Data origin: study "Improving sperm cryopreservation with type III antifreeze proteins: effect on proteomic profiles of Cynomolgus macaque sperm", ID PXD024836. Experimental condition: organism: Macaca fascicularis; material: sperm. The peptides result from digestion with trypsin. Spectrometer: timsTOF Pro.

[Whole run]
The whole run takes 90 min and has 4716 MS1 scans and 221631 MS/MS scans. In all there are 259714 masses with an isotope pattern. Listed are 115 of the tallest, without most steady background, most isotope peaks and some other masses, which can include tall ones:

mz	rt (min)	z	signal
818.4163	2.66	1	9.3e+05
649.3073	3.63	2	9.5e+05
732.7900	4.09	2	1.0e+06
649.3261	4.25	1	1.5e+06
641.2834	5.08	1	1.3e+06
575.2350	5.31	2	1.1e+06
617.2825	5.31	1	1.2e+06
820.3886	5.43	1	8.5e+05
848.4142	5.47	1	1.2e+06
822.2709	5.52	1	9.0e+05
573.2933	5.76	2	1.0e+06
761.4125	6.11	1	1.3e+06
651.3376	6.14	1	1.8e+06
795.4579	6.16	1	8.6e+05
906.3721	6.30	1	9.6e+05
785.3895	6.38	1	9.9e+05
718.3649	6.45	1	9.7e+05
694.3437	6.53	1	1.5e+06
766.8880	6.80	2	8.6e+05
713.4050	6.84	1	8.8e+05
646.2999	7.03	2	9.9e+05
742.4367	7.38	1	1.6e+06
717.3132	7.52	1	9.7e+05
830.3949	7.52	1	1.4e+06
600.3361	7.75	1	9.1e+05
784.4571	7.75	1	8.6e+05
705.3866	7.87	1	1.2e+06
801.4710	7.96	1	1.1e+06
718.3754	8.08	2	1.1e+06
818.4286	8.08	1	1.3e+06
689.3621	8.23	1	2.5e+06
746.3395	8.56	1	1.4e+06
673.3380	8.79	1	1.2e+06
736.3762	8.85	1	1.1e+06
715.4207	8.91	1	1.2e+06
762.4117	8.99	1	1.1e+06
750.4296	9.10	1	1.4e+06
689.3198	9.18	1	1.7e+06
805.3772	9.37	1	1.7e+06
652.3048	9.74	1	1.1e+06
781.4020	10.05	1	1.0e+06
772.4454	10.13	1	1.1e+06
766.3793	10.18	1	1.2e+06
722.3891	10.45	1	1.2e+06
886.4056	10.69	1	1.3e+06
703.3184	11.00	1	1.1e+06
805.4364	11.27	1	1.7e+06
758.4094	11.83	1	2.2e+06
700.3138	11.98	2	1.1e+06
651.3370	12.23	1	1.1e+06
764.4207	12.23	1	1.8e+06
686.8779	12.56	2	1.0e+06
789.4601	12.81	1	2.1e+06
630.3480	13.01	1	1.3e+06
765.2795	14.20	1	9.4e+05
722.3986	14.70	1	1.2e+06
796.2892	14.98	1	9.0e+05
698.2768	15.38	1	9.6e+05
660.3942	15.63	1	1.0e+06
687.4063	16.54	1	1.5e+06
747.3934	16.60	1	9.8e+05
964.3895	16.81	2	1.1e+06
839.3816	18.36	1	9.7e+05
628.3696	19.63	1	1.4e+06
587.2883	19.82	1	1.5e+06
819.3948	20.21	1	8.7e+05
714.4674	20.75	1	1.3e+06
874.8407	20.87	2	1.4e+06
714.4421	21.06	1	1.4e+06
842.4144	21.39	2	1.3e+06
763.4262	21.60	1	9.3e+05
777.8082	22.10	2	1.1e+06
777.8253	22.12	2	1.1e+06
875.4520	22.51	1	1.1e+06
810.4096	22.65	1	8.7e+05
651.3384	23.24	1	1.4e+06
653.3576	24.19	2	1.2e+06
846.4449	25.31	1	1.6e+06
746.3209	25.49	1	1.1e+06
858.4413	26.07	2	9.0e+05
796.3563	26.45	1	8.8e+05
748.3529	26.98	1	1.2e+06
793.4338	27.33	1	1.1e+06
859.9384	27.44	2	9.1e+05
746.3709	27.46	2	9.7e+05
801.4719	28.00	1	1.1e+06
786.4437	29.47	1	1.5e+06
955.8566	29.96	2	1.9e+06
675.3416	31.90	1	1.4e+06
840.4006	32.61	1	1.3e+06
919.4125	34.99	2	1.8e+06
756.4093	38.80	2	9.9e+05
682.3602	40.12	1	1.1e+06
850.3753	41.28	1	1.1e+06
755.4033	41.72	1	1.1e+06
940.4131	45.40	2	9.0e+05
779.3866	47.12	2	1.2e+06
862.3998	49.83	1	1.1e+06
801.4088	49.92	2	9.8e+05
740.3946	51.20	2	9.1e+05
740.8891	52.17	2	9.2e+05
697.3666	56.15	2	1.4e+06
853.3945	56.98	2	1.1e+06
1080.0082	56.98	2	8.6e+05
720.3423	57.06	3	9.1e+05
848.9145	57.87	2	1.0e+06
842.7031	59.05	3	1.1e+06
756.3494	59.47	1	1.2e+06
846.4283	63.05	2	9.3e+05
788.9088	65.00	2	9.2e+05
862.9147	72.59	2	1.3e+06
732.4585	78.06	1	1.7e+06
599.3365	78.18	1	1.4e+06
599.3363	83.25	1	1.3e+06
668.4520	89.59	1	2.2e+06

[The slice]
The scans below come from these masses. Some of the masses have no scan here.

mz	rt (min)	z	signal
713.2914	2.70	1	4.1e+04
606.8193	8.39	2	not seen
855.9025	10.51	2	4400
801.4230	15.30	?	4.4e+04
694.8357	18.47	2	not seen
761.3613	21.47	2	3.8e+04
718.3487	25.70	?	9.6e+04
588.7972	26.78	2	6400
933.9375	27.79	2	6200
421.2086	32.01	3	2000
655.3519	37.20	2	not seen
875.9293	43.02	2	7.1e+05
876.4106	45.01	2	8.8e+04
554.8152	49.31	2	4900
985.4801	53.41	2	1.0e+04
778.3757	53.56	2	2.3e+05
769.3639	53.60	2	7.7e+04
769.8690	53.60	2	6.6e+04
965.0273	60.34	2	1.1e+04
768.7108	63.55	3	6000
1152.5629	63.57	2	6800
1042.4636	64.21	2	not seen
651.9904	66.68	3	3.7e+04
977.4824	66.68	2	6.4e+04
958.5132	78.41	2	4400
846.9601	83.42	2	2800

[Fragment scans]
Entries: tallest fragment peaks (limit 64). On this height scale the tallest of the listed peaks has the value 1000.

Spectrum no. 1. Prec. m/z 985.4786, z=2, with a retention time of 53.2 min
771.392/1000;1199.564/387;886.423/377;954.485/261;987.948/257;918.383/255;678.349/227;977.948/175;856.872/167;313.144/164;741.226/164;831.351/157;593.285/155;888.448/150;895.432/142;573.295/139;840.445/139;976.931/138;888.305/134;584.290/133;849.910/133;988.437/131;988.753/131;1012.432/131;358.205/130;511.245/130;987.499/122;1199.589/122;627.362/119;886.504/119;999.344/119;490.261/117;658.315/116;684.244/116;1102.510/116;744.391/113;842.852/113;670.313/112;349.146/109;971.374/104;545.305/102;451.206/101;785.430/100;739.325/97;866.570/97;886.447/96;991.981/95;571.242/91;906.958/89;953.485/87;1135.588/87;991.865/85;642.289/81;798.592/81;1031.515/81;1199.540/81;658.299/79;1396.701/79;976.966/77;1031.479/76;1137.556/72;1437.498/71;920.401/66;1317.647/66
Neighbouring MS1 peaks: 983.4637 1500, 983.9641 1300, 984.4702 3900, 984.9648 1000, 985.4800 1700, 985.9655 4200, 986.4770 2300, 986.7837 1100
Proposed peptide: PTPTNFLPAISTM[Oxidation]ASSYR 0.90
Assigned peaks:
mz,ion
511.245,b5+
573.295,PTNFL internal
658.315,b6+
771.392,b7+
831.351,y7+
886.447,y16++
918.383,y8+
953.485,parent-CH4SO++
976.966,parent-NH3++
1031.479,y9+
1102.510,y10+
1199.564,y11+

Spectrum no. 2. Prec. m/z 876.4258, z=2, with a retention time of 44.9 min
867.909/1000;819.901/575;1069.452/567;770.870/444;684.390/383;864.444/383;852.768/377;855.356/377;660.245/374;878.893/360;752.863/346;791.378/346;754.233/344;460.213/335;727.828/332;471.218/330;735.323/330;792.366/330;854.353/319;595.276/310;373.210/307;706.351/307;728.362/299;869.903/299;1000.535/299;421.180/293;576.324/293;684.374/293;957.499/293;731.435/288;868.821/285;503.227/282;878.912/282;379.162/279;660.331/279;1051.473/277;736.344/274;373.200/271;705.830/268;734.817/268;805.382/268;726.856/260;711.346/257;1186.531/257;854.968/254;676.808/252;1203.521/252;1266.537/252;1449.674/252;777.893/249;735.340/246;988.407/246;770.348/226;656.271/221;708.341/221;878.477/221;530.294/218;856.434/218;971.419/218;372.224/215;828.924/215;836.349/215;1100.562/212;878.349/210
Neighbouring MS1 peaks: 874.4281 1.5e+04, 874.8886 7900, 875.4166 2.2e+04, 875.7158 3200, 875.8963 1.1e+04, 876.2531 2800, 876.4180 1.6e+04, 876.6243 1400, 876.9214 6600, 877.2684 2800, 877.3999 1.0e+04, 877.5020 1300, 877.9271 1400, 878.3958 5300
Proposed peptide: unassigned

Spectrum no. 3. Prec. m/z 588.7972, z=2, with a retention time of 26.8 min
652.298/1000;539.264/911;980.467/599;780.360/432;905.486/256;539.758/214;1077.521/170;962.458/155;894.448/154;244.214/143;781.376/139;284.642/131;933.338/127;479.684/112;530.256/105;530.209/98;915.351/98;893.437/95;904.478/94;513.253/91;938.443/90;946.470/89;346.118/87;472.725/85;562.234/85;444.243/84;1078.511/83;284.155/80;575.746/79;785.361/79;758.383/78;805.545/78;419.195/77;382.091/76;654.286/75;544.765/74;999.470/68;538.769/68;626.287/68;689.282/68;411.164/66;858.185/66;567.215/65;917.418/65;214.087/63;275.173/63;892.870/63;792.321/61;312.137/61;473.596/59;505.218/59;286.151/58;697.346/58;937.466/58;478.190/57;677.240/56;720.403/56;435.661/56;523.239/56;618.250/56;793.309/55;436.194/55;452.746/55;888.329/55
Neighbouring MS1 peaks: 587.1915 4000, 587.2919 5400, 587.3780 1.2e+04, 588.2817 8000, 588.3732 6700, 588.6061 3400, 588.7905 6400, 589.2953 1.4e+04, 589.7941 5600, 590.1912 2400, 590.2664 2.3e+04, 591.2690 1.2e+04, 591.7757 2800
Proposed peptide: VPSLQNTFDR 0.99
Assigned peaks:
mz,ion
284.155,b3+
419.195,y3-H2O+
478.190,NTFD internal
530.256,y9-H2O++
539.264,y9++
652.298,y5+
780.360,y6+
893.437,y7+
962.458,y8-H2O+
980.467,y8+
1077.521,y9+

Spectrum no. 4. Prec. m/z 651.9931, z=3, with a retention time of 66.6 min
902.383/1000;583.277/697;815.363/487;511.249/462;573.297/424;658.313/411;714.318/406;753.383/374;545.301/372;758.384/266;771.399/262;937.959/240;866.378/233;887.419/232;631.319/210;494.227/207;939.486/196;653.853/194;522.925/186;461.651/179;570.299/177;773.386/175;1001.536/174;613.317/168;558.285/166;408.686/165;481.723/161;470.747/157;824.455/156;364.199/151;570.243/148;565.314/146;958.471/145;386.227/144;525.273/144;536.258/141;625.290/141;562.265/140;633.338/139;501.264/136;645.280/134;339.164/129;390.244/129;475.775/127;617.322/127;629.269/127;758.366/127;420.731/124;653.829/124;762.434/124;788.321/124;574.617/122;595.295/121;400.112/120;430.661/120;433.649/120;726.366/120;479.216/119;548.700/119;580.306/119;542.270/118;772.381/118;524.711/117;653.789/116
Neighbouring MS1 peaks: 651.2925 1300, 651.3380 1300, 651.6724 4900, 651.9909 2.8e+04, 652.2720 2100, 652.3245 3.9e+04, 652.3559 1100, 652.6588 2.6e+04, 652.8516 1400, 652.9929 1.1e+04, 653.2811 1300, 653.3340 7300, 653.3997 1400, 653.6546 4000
Compared with scan 1, this peptide measures about 15.99 Da lighter. The peaks in common include scan 1's b5+, b6+ and b7+. Moved by the same mass: scan 1's y7+ to 815.363, y8+ to 902.383.
Proposed peptide: PTPTNFLPAISTMASSYR 0.90
Assigned peaks:
mz,ion
494.227,b5-NH3+
511.249,b5+
573.297,PTNFL internal
583.277,y5+
658.313,b6+
714.318,y6+
753.383,b7-H2O+
771.399,b7+
815.363,y7+
902.383,y8+
939.486,b9+

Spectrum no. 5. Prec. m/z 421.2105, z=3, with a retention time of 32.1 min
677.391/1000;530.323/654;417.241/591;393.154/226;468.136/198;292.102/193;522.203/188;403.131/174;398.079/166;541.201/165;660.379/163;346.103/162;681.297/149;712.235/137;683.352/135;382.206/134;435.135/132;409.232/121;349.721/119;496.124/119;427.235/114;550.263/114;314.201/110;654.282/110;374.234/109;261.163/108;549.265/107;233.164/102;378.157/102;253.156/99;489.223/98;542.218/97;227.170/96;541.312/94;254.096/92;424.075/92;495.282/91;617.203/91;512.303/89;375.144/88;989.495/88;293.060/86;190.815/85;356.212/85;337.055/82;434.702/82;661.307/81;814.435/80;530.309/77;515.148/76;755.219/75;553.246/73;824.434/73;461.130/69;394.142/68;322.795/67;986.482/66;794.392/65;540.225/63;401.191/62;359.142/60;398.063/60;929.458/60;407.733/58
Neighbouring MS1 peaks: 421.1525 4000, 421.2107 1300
Proposed peptide: FQGDHFLLER 0.60 / something else 0.40
Assigned peaks:
mz,ion
407.733,y6++
417.241,y3+
530.323,y4+
549.265,y9-NH3++
660.379,y5-NH3+
677.391,y5+

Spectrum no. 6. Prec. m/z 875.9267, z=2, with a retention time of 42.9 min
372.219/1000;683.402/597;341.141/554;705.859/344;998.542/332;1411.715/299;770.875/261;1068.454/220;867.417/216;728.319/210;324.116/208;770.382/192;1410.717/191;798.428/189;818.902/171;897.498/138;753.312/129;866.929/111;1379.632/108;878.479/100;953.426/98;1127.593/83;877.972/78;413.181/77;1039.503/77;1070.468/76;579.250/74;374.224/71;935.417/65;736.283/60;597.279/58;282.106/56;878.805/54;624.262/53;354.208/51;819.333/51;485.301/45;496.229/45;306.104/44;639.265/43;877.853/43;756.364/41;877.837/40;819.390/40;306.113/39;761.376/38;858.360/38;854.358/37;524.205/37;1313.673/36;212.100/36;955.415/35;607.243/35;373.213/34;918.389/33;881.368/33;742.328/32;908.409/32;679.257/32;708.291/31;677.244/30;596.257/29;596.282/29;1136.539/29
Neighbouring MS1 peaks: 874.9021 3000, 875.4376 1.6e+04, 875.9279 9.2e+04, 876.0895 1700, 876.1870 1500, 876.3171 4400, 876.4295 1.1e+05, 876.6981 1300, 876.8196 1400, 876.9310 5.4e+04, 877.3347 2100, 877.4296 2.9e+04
Proposed peptide: NPEPWETVDPTIPQK 0.99
Assigned peaks:
mz,ion
212.100,b2+
324.116,b3-NH3+
341.141,b3+
354.208,y3-H2O+
372.219,y3+
413.181,EPW internal
485.301,y4+
607.243,b5-NH3+
624.262,b5+
683.402,y6+
705.859,y12++
728.319,PWETVD internal
736.283,b6-NH3+
753.312,b6+
761.376,y13-H2O++
770.382,y13++
798.428,y7+
818.902,y14++
854.358,b7+
866.929,parent-H2O++
867.417,parent-NH3++
897.498,y8+
935.417,b8-H2O+
953.426,b8+
998.542,y9+
1068.454,b9+
1127.593,y10+
1313.673,y11+
1379.632,b12+
1410.717,y12+
1411.715,y12+ isotope

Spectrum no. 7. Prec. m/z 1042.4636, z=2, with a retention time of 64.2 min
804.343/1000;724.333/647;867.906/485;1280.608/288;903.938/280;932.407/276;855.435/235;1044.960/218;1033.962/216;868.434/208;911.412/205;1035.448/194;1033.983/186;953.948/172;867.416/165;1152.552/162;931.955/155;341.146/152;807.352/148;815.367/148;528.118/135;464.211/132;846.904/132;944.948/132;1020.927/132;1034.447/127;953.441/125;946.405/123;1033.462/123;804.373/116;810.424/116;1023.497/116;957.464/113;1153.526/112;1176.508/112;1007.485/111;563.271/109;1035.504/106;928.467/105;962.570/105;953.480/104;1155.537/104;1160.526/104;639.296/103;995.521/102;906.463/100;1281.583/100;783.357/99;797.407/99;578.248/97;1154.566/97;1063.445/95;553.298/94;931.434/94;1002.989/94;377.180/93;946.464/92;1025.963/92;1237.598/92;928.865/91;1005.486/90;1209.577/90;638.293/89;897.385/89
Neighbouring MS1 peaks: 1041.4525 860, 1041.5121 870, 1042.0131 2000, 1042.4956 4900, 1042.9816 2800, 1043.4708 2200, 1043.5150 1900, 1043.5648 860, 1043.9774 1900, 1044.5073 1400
Proposed peptide: NIDHMLWLEQPENIATC[Carbamidomethyl] 0.75 / something else 0.25
Assigned peaks:
mz,ion
464.211,y4+
578.248,y5+
724.333,b6+
804.343,y7+
867.416,b14++
932.407,y8+
944.948,b16-NH3++
953.480,b16++
1005.486,b8-H2O+
1023.497,b8+
1033.462,parent-H2O++
1033.962,parent-NH3++
1152.552,b9+
1280.608,b10+

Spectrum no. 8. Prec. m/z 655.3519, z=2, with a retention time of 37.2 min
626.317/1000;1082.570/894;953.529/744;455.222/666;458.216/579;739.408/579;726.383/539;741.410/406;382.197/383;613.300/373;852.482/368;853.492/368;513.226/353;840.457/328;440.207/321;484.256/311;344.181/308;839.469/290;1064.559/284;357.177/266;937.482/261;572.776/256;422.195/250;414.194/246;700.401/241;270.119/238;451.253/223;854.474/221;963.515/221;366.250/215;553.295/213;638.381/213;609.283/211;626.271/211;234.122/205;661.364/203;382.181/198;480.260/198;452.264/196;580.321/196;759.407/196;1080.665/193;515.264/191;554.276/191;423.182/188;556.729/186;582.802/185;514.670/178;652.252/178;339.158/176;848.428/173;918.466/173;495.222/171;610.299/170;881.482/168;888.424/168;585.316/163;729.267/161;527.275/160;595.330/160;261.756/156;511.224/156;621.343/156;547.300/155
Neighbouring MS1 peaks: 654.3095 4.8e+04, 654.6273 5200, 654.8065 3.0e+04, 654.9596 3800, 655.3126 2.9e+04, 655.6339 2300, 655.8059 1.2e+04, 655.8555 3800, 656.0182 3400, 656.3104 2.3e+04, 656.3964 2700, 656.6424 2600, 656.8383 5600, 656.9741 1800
Proposed peptide: NLETLLLDHNK 0.99
Assigned peaks:
mz,ion
339.158,b3-H2O+
440.207,b4-H2O+
458.216,b4+
495.222,y4-H2O+
553.295,b5-H2O+
554.276,b5-NH3+
626.317,y5+
852.482,y7+
853.492,y7+ isotope
953.529,y8+
1064.559,y9-H2O+
1082.570,y9+

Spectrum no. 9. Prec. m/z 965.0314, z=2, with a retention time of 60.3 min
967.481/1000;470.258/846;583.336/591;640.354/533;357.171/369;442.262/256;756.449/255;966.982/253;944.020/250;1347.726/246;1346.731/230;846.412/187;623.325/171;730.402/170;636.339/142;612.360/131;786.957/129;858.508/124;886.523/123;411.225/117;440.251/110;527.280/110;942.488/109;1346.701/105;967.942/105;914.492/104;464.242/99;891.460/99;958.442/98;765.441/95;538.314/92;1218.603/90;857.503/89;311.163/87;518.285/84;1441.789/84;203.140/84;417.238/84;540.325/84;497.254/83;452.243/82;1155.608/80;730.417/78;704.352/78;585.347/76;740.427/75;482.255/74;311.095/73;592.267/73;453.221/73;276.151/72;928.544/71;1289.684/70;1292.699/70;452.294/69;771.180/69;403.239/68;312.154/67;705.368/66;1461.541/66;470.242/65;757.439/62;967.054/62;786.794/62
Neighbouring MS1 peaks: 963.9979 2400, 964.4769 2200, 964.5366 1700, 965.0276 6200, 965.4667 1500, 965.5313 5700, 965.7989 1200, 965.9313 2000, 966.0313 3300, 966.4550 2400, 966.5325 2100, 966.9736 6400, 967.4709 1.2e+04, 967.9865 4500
Proposed peptide: DQLLLGPTYATPK[Carbamyl]VLEK 0.55 / DQLLLGPTYATPKVLEK[Carbamyl] 0.15 / something else 0.30
Positional isomers that this scan does not fully resolve.
Assigned peaks (best match):
mz,ion
276.151,y2+
357.171,b3+
442.262,a4+
452.243,b4-H2O+
470.258,b4+
583.336,b5+
623.325,b6-NH3+
636.339,y11-H2O++
640.354,b6+
730.417,y13++
756.449,y6+
786.957,y14++
857.503,y7+
928.544,y8+
1155.608,b11-H2O+
1289.684,y11+
1346.731,y12+
1347.726,y12+ isotope
1441.789,b13+

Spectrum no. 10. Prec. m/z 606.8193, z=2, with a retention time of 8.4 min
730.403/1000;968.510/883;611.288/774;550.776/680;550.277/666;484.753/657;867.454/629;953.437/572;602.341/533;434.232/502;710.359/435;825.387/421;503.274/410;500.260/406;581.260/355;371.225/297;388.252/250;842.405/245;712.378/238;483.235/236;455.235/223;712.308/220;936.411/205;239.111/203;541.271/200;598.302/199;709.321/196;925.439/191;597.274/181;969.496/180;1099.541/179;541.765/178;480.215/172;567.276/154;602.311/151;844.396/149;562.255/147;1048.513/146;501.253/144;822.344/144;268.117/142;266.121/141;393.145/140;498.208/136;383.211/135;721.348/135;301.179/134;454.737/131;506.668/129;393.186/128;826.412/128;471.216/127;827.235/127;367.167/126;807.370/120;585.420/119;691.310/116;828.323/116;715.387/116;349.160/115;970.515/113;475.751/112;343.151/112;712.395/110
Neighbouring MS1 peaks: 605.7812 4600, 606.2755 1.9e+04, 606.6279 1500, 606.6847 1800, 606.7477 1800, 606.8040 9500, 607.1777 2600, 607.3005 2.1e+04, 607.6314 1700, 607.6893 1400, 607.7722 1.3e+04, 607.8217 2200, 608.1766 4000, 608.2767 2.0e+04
Proposed peptide: IMTHQVDQLK 0.99
Assigned peaks:
mz,ion
239.111,TH internal
266.121,HQ internal
349.160,THQ-H2O internal
367.167,THQ internal
371.225,y3-NH3+
388.252,y3+
434.232,y7++
455.235,a4+
471.216,QVDQ internal
475.751,y8-H2O++
480.215,HQVD internal
483.235,b4+
484.753,y8++
498.208,MTHQ internal
503.274,y4+
541.271,y9-H2O++
541.765,y9-NH3++
550.277,y9++
550.776,y9++ isotope
598.302,parent-NH3++
602.341,y5+
611.288,b5+
710.359,b6+
712.395,y6-H2O+
730.403,y6+
807.370,b7-H2O+
825.387,b7+
867.454,y7+
925.439,a8+
936.411,b8-NH3+
953.437,b8+
968.510,y8+
1048.513,b9-H2O+
1099.541,y9+

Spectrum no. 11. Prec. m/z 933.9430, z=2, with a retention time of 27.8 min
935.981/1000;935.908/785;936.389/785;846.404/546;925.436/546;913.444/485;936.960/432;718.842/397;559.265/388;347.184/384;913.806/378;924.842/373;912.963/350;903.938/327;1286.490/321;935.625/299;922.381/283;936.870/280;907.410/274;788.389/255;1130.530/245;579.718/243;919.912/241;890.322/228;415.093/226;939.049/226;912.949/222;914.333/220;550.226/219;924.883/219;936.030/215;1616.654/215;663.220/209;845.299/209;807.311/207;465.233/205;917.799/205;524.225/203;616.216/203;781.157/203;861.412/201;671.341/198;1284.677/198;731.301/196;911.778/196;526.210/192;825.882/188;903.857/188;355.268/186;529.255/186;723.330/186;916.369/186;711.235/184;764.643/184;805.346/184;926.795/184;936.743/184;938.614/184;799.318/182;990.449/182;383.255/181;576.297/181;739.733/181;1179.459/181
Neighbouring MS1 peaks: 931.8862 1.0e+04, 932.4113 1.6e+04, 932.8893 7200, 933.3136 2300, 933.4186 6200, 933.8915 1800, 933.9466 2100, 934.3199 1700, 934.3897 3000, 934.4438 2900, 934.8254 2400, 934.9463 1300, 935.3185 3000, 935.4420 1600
Proposed peptide: unassigned

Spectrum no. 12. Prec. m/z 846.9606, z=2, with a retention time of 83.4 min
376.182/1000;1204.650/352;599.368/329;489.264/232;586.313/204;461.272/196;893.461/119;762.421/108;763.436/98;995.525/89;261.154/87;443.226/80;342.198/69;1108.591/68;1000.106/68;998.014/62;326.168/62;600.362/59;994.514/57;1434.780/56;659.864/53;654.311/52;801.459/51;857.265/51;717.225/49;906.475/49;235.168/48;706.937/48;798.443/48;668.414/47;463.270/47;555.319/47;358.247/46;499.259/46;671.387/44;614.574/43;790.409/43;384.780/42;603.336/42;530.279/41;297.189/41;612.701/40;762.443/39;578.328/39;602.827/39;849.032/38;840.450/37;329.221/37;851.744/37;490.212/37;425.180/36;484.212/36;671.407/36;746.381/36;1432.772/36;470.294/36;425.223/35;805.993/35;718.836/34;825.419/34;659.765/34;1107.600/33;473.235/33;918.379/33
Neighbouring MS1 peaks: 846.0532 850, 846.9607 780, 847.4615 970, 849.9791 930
Proposed peptide: LFDLPITMYPELLK 0.50 / LFDLPITMYPELIK 0.50
The sequence fits with Ile and with Leu.
Assigned peaks (best match):
mz,ion
261.154,b2+
326.168,DLP internal
376.182,b3+
443.226,PITM internal
461.272,a4+
473.235,FDLP internal
489.264,b4+
586.313,b5+
599.368,y5+
602.827,y10++
762.421,y6+
790.409,y13++
893.461,y7+
994.514,y8+
1107.600,y9+
1204.650,y10+

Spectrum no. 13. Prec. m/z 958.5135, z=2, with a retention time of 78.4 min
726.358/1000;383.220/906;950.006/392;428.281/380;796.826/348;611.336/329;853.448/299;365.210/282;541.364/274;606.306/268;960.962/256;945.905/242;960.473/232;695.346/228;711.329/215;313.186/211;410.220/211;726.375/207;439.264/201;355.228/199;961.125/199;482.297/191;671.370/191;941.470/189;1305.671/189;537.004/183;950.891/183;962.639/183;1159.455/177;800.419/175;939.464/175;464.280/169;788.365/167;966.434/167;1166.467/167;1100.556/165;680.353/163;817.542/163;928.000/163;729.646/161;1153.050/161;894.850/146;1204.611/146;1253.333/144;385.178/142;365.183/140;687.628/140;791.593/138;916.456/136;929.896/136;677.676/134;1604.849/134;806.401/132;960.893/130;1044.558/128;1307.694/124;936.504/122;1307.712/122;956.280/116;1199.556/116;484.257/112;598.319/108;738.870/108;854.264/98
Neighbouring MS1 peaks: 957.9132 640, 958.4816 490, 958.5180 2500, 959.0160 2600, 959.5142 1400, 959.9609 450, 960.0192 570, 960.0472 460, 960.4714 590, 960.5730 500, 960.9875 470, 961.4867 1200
Proposed peptide: PLTAVEDPYLFELPALK 0.90
Assigned peaks:
mz,ion
365.210,b4-H2O+
383.220,b4+
428.281,y4+
464.280,b5-H2O+
482.297,b5+
541.364,y5+
611.336,b6+
726.375,b7+
853.448,y15++
950.006,parent-NH3++
1604.849,y14+

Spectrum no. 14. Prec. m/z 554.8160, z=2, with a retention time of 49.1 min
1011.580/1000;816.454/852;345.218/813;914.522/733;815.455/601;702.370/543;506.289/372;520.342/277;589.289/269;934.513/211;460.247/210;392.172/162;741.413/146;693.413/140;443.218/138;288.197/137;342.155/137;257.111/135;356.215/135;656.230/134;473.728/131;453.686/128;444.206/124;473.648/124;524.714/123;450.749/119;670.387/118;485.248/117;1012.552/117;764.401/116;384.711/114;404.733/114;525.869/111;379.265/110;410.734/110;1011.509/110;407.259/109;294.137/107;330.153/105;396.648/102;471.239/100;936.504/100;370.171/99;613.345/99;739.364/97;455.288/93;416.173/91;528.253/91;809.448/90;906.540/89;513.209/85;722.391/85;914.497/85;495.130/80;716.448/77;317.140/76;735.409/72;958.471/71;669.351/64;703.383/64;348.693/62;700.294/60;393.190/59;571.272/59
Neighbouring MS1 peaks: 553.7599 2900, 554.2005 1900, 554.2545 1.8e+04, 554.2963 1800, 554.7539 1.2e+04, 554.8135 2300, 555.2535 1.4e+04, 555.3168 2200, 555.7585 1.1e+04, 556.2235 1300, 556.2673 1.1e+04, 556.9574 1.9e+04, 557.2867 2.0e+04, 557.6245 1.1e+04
Proposed peptide: PPVLLEDGLR 0.99
Assigned peaks:
mz,ion
288.197,y2+
345.218,y3+
356.215,LLE internal
379.265,a4+
407.259,b4+
443.218,y4-NH3+
460.247,y4+
471.239,LLED internal
506.289,y9++
520.342,b5+
571.272,y5-H2O+
589.289,y5+
702.370,y6+
764.401,b7+
815.455,y7+
914.522,y8+
934.513,b9+
1011.580,y9+

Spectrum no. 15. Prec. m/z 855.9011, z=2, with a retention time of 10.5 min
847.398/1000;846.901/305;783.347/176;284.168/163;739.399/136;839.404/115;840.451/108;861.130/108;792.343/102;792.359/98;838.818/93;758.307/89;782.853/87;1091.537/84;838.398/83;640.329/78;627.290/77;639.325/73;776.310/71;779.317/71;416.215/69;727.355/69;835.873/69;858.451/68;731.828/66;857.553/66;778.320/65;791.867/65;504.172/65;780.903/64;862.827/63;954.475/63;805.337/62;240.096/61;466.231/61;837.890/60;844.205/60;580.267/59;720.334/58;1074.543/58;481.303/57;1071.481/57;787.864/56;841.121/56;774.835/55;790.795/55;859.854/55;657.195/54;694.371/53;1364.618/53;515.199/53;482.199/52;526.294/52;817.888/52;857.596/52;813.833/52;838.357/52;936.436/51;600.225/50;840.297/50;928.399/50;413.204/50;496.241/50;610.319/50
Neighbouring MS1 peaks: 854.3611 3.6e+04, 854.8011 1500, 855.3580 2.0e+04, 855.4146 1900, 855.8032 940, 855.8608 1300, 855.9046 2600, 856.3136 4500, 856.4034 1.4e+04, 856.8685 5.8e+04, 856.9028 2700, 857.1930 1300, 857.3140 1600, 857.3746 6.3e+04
Proposed peptide: QEFSGAHNTVNIEHK 0.99
Assigned peaks:
mz,ion
240.096,b2-H2O+
284.168,y2+
413.204,y3+
526.294,y4+
610.319,y11++
640.329,y5+
727.355,y13++
739.399,y6+
782.853,b14++
783.347,y14-NH3++
791.867,y14++
840.451,y7+
846.901,parent-H2O++
847.398,parent-NH3++
954.475,y8+
1071.481,b10+
1074.543,y9-NH3+
1091.537,y9+

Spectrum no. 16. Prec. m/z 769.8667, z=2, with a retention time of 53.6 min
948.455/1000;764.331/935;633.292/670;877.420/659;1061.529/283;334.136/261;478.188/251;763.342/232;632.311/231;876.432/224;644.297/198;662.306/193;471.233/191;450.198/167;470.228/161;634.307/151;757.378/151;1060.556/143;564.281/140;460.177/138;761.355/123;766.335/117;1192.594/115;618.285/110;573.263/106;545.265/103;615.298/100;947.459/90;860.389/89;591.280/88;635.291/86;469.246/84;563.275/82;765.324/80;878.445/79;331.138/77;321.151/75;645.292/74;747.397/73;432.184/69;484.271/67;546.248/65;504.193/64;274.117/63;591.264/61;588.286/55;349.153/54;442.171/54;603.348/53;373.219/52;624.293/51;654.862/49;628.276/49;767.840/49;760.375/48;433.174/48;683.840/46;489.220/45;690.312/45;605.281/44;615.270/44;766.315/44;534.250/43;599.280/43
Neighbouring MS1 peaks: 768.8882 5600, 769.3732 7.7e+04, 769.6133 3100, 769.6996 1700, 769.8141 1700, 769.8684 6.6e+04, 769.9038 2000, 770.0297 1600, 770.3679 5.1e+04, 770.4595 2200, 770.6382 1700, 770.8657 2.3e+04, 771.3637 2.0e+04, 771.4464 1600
Proposed peptide: GSFGELALMYN[Ammonia-loss]TPR 0.75 / something else 0.25
Assigned peaks:
mz,ion
274.117,b3-H2O+
321.151,a4+
331.138,b4-H2O+
334.136,FGE internal
349.153,b4+
373.219,y3+
460.177,b5-H2O+
470.228,y4+
478.188,b5+
563.275,a6+
573.263,b6-H2O+
591.280,b6+
615.298,y5-H2O+
624.293,y11++
633.292,y5+
644.297,b7-H2O+
662.306,b7+
757.378,b8-H2O+
761.355,parent-NH3++
764.331,y6+
860.389,y7-NH3+
877.420,y7+
948.455,y8+
1061.529,y9+

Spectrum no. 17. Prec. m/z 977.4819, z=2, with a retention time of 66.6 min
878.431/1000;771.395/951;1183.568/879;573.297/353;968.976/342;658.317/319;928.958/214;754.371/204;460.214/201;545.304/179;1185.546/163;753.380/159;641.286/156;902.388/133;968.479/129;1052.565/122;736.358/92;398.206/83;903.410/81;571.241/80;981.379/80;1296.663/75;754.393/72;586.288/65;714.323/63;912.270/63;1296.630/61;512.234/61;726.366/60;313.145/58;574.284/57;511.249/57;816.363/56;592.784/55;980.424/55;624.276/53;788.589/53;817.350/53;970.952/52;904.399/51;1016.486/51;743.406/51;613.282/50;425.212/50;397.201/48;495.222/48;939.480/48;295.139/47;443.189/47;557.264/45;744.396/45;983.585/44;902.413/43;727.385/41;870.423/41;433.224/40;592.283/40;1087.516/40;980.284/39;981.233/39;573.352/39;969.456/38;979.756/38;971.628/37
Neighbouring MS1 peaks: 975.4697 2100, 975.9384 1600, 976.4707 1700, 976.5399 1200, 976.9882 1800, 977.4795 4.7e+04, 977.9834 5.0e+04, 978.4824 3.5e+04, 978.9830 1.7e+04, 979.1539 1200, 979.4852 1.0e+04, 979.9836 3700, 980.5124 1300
The same neutral mass as scan 4, in a different charge state and at about the same time. Shared peaks include scan 4's b5+, b6+, b7+, b9+ and y6+.
Proposed peptide: PTPTNFLPAISTMASSYR 0.99
Assigned peaks:
mz,ion
397.201,b4+
425.212,y3+
460.214,PTNF internal
495.222,y4-NH3+
511.249,b5+
512.234,y4+
573.297,PTNFL internal
592.283,y11++
592.784,y11++ isotope
641.286,b6-NH3+
658.317,b6+
714.323,y6+
743.406,a7+
753.380,b7-H2O+
754.371,b7-NH3+
771.395,b7+
878.431,y16++
902.413,y8+
928.958,y17++
939.480,b9+
968.479,parent-H2O++
968.976,parent-NH3++
1052.565,b10+
1183.568,y11+
1296.663,y12+

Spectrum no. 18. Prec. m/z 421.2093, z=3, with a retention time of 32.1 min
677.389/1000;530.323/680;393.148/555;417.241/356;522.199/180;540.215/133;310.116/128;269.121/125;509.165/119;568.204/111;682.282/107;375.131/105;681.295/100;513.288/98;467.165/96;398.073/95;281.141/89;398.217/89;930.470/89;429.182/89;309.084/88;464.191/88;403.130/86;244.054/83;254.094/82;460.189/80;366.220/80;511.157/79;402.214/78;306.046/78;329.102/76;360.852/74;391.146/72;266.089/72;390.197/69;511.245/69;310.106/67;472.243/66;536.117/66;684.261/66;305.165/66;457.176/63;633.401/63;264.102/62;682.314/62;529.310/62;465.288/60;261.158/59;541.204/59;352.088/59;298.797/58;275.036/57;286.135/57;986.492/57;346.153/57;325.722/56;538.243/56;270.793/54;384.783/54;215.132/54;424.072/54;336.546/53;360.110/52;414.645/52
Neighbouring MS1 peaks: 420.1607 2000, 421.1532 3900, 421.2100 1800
Proposed peptide: FQGDHFLLER 0.30 / something else 0.70
Assigned peaks:
mz,ion
305.165,a3+
310.116,GDH internal
398.217,HFL internal
417.241,y3+
530.323,y4+
568.204,b5-NH3+
677.389,y5+
986.492,y8+

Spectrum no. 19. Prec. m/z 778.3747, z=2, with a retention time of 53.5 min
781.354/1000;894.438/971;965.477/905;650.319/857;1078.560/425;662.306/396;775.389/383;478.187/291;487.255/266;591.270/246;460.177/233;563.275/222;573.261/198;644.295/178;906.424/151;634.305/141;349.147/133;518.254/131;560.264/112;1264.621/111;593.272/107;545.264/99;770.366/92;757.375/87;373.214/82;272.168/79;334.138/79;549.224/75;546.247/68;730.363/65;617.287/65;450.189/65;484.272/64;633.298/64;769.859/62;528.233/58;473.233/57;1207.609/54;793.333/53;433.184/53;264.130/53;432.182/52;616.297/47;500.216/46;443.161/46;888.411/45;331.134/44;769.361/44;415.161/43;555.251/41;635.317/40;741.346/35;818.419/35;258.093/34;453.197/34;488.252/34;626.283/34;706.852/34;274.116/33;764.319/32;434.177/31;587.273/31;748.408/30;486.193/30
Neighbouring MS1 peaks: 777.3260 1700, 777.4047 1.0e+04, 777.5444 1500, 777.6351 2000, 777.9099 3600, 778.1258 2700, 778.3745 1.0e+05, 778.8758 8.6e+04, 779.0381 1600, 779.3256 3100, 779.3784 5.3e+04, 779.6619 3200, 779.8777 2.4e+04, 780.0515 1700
Proposed peptide: GSFGELALMYNTPR 0.99
Assigned peaks:
mz,ion
264.130,a3+
272.168,y2+
274.116,b3-H2O+
331.134,b4-H2O+
334.138,FGE internal
349.147,b4+
373.214,y3+
460.177,b5-H2O+
478.187,b5+
487.255,y4+
563.275,a6+
573.261,b6-H2O+
591.270,b6+
633.298,y5-NH3+
644.295,b7-H2O+
650.319,y5+
662.306,b7+
741.346,y13-NH3++
757.375,b8-H2O+
769.361,parent-H2O++
769.859,parent-NH3++
770.366,parent-NH3++ isotope
775.389,b8+
781.354,y6+
888.411,b9-H2O+
894.438,y7+
906.424,b9+
965.477,y8+
1078.560,y9+
1207.609,y10+
1264.621,y11+

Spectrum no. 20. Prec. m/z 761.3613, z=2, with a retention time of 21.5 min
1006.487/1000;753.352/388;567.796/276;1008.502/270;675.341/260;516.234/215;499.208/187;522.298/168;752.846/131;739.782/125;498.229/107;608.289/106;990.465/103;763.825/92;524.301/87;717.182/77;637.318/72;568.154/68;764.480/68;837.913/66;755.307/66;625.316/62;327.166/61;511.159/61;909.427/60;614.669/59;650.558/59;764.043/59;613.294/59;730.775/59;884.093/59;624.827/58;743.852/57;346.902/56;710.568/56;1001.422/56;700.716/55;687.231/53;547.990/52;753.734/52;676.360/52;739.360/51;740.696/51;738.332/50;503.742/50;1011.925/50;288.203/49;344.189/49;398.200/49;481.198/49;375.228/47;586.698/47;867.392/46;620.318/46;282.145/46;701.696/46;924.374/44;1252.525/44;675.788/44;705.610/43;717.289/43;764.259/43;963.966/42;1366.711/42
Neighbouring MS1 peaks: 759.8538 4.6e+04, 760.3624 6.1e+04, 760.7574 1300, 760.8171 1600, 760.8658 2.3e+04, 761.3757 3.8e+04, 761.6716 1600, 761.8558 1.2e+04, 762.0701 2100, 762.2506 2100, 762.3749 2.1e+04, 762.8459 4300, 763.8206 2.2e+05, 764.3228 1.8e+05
Proposed peptide: GDTNKPGNTDFSIR 0.99
Assigned peaks:
mz,ion
288.203,y2+
344.189,TNK internal
375.228,y3+
498.229,b5-H2O+
499.208,b5-NH3+
503.742,y9++
516.234,b5+
522.298,y4+
567.796,y10++
613.294,b6+
624.827,y11++
637.318,y5+
675.341,y12++
752.846,parent-NH3++
867.392,b9-H2O+
909.427,y8+
1006.487,y9+

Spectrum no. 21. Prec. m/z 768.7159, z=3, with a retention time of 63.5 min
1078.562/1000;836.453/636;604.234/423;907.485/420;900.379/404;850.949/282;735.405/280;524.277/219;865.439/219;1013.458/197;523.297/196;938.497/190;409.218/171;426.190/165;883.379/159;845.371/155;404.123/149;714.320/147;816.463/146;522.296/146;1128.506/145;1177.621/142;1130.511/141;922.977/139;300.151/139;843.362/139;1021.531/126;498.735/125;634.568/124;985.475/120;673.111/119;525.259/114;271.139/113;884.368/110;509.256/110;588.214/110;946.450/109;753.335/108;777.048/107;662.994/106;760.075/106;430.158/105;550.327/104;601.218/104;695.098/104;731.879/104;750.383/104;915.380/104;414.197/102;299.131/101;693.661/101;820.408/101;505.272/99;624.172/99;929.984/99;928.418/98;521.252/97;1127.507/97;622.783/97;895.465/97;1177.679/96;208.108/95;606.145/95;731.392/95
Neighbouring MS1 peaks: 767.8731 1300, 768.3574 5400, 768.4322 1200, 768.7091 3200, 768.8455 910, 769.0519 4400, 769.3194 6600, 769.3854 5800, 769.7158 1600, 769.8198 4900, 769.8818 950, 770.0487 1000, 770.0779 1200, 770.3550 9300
Proposed peptide: DAIC[Carbamidomethyl]GSPAAGLNVGNATNVIFSR 0.99
Assigned peaks:
mz,ion
271.139,NVG internal
300.151,b3+
409.218,y3+
505.272,y4-NH3+
522.296,y4+
524.277,PAAGLN internal
604.234,b6+
731.392,y14++
735.405,y6+
836.453,y7+
843.362,b9+
850.949,y17++
900.379,b10+
907.485,y8+
922.977,y19++
1013.458,b11+
1021.531,y9+
1078.562,y10+
1127.507,b12+
1177.621,y11+

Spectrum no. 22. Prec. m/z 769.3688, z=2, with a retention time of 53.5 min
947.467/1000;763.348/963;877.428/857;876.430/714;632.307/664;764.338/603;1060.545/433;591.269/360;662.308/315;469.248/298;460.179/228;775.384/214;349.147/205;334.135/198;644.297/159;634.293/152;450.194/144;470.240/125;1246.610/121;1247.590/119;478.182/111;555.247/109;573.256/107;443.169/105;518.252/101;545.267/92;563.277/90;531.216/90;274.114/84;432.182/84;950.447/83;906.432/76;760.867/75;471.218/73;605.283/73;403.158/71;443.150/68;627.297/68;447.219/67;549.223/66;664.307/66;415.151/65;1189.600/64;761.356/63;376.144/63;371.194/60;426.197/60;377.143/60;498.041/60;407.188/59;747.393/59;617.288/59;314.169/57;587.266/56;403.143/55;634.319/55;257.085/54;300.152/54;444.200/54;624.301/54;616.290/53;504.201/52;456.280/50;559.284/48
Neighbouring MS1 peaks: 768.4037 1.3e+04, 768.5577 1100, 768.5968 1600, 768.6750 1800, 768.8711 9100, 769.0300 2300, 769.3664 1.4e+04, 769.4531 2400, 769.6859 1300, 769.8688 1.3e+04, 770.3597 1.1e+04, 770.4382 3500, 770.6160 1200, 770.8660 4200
Compared with scan 19, the neutral mass is about 18.01 Da lighter. Recurring here: scan 19's b4+, b5+, b6+, b7+, b8+ and b9+. Shifted by that mass: scan 19's y4+ to 469.248, y5+ to 632.307, y6+ to 763.348, y7+ to 876.430, y8+ to 947.467.
Proposed peptide: GSFGELALMYNT[Dehydrated]PR 0.85 / something else 0.15
Assigned peaks:
mz,ion
274.114,b3-H2O+
300.152,GEL internal
314.169,ELA internal
334.135,FGE internal
349.147,b4+
447.219,FGEL internal
450.194,a5+
460.179,b5-H2O+
469.248,y4+
478.182,b5+
563.277,a6+
573.256,b6-H2O+
591.269,b6+
632.307,y5+
644.297,b7-H2O+
662.308,b7+
747.393,a8+
763.348,y6+
775.384,b8+
876.430,y7+
906.432,b9+
947.467,y8+
1060.545,y9+
1189.600,y10+
1246.610,y11+

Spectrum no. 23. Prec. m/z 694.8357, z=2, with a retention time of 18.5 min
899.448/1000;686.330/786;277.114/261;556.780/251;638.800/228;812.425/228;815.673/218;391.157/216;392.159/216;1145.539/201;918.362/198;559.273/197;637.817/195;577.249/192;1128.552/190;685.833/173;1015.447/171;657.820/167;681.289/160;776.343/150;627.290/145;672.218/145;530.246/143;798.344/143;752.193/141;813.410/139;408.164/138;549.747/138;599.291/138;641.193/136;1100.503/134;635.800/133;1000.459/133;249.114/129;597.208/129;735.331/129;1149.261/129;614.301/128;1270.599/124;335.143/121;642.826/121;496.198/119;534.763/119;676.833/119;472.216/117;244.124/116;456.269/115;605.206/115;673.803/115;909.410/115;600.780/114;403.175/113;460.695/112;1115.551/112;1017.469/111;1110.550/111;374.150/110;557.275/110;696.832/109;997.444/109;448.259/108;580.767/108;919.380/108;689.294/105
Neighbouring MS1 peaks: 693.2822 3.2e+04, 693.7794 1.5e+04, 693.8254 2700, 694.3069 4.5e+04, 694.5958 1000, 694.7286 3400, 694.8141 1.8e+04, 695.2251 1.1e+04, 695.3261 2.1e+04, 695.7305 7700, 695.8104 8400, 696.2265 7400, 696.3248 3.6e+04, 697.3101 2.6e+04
Proposed peptide: EFNVSHTQALDK 0.55 / something else 0.45
Assigned peaks:
mz,ion
244.124,y2-H2O+
277.114,b2+
391.157,b3+
472.216,b8++
556.780,y10++
577.249,b5+
685.833,parent-H2O++
686.330,parent-NH3++
798.344,b7-NH3+
812.425,y7+
899.448,y8+
997.444,b9-NH3+

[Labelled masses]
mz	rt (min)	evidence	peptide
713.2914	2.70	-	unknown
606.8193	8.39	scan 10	IMTHQVDQLK
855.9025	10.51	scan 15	QEFSGAHNTVNIEHK
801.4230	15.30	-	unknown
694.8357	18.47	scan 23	EFNVSHTQALDK (uncertain)
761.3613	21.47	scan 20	GDTNKPGNTDFSIR
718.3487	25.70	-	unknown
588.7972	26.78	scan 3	VPSLQNTFDR
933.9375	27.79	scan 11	unknown
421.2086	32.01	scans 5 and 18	FQGDHFLLER (uncertain)
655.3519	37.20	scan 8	NLETLLLDHNK
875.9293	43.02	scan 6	NPEPWETVDPTIPQK
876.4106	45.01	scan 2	unknown
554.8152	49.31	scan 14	PPVLLEDGLR
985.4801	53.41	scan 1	PTPTNFLPAISTM[Oxidation]ASSYR
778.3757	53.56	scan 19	GSFGELALMYNTPR
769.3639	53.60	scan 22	GSFGELALMYNT[Dehydrated]PR
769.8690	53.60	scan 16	GSFGELALMYN[Ammonia-loss]TPR (uncertain)
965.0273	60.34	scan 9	DQLLLGPTYATPK[Carbamyl]VLEK (uncertain)
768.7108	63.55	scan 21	DAIC[Carbamidomethyl]GSPAAGLNVGNATNVIFSR
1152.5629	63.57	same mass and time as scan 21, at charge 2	DAIC[Carbamidomethyl]GSPAAGLNVGNATNVIFSR
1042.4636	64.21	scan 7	NIDHMLWLEQPENIATC[Carbamidomethyl] (uncertain)
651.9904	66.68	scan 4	PTPTNFLPAISTMASSYR
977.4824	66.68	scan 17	PTPTNFLPAISTMASSYR
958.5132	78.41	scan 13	PLTAVEDPYLFELPALK
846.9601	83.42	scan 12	LFDLPITMYPELLK (I or L uncertain)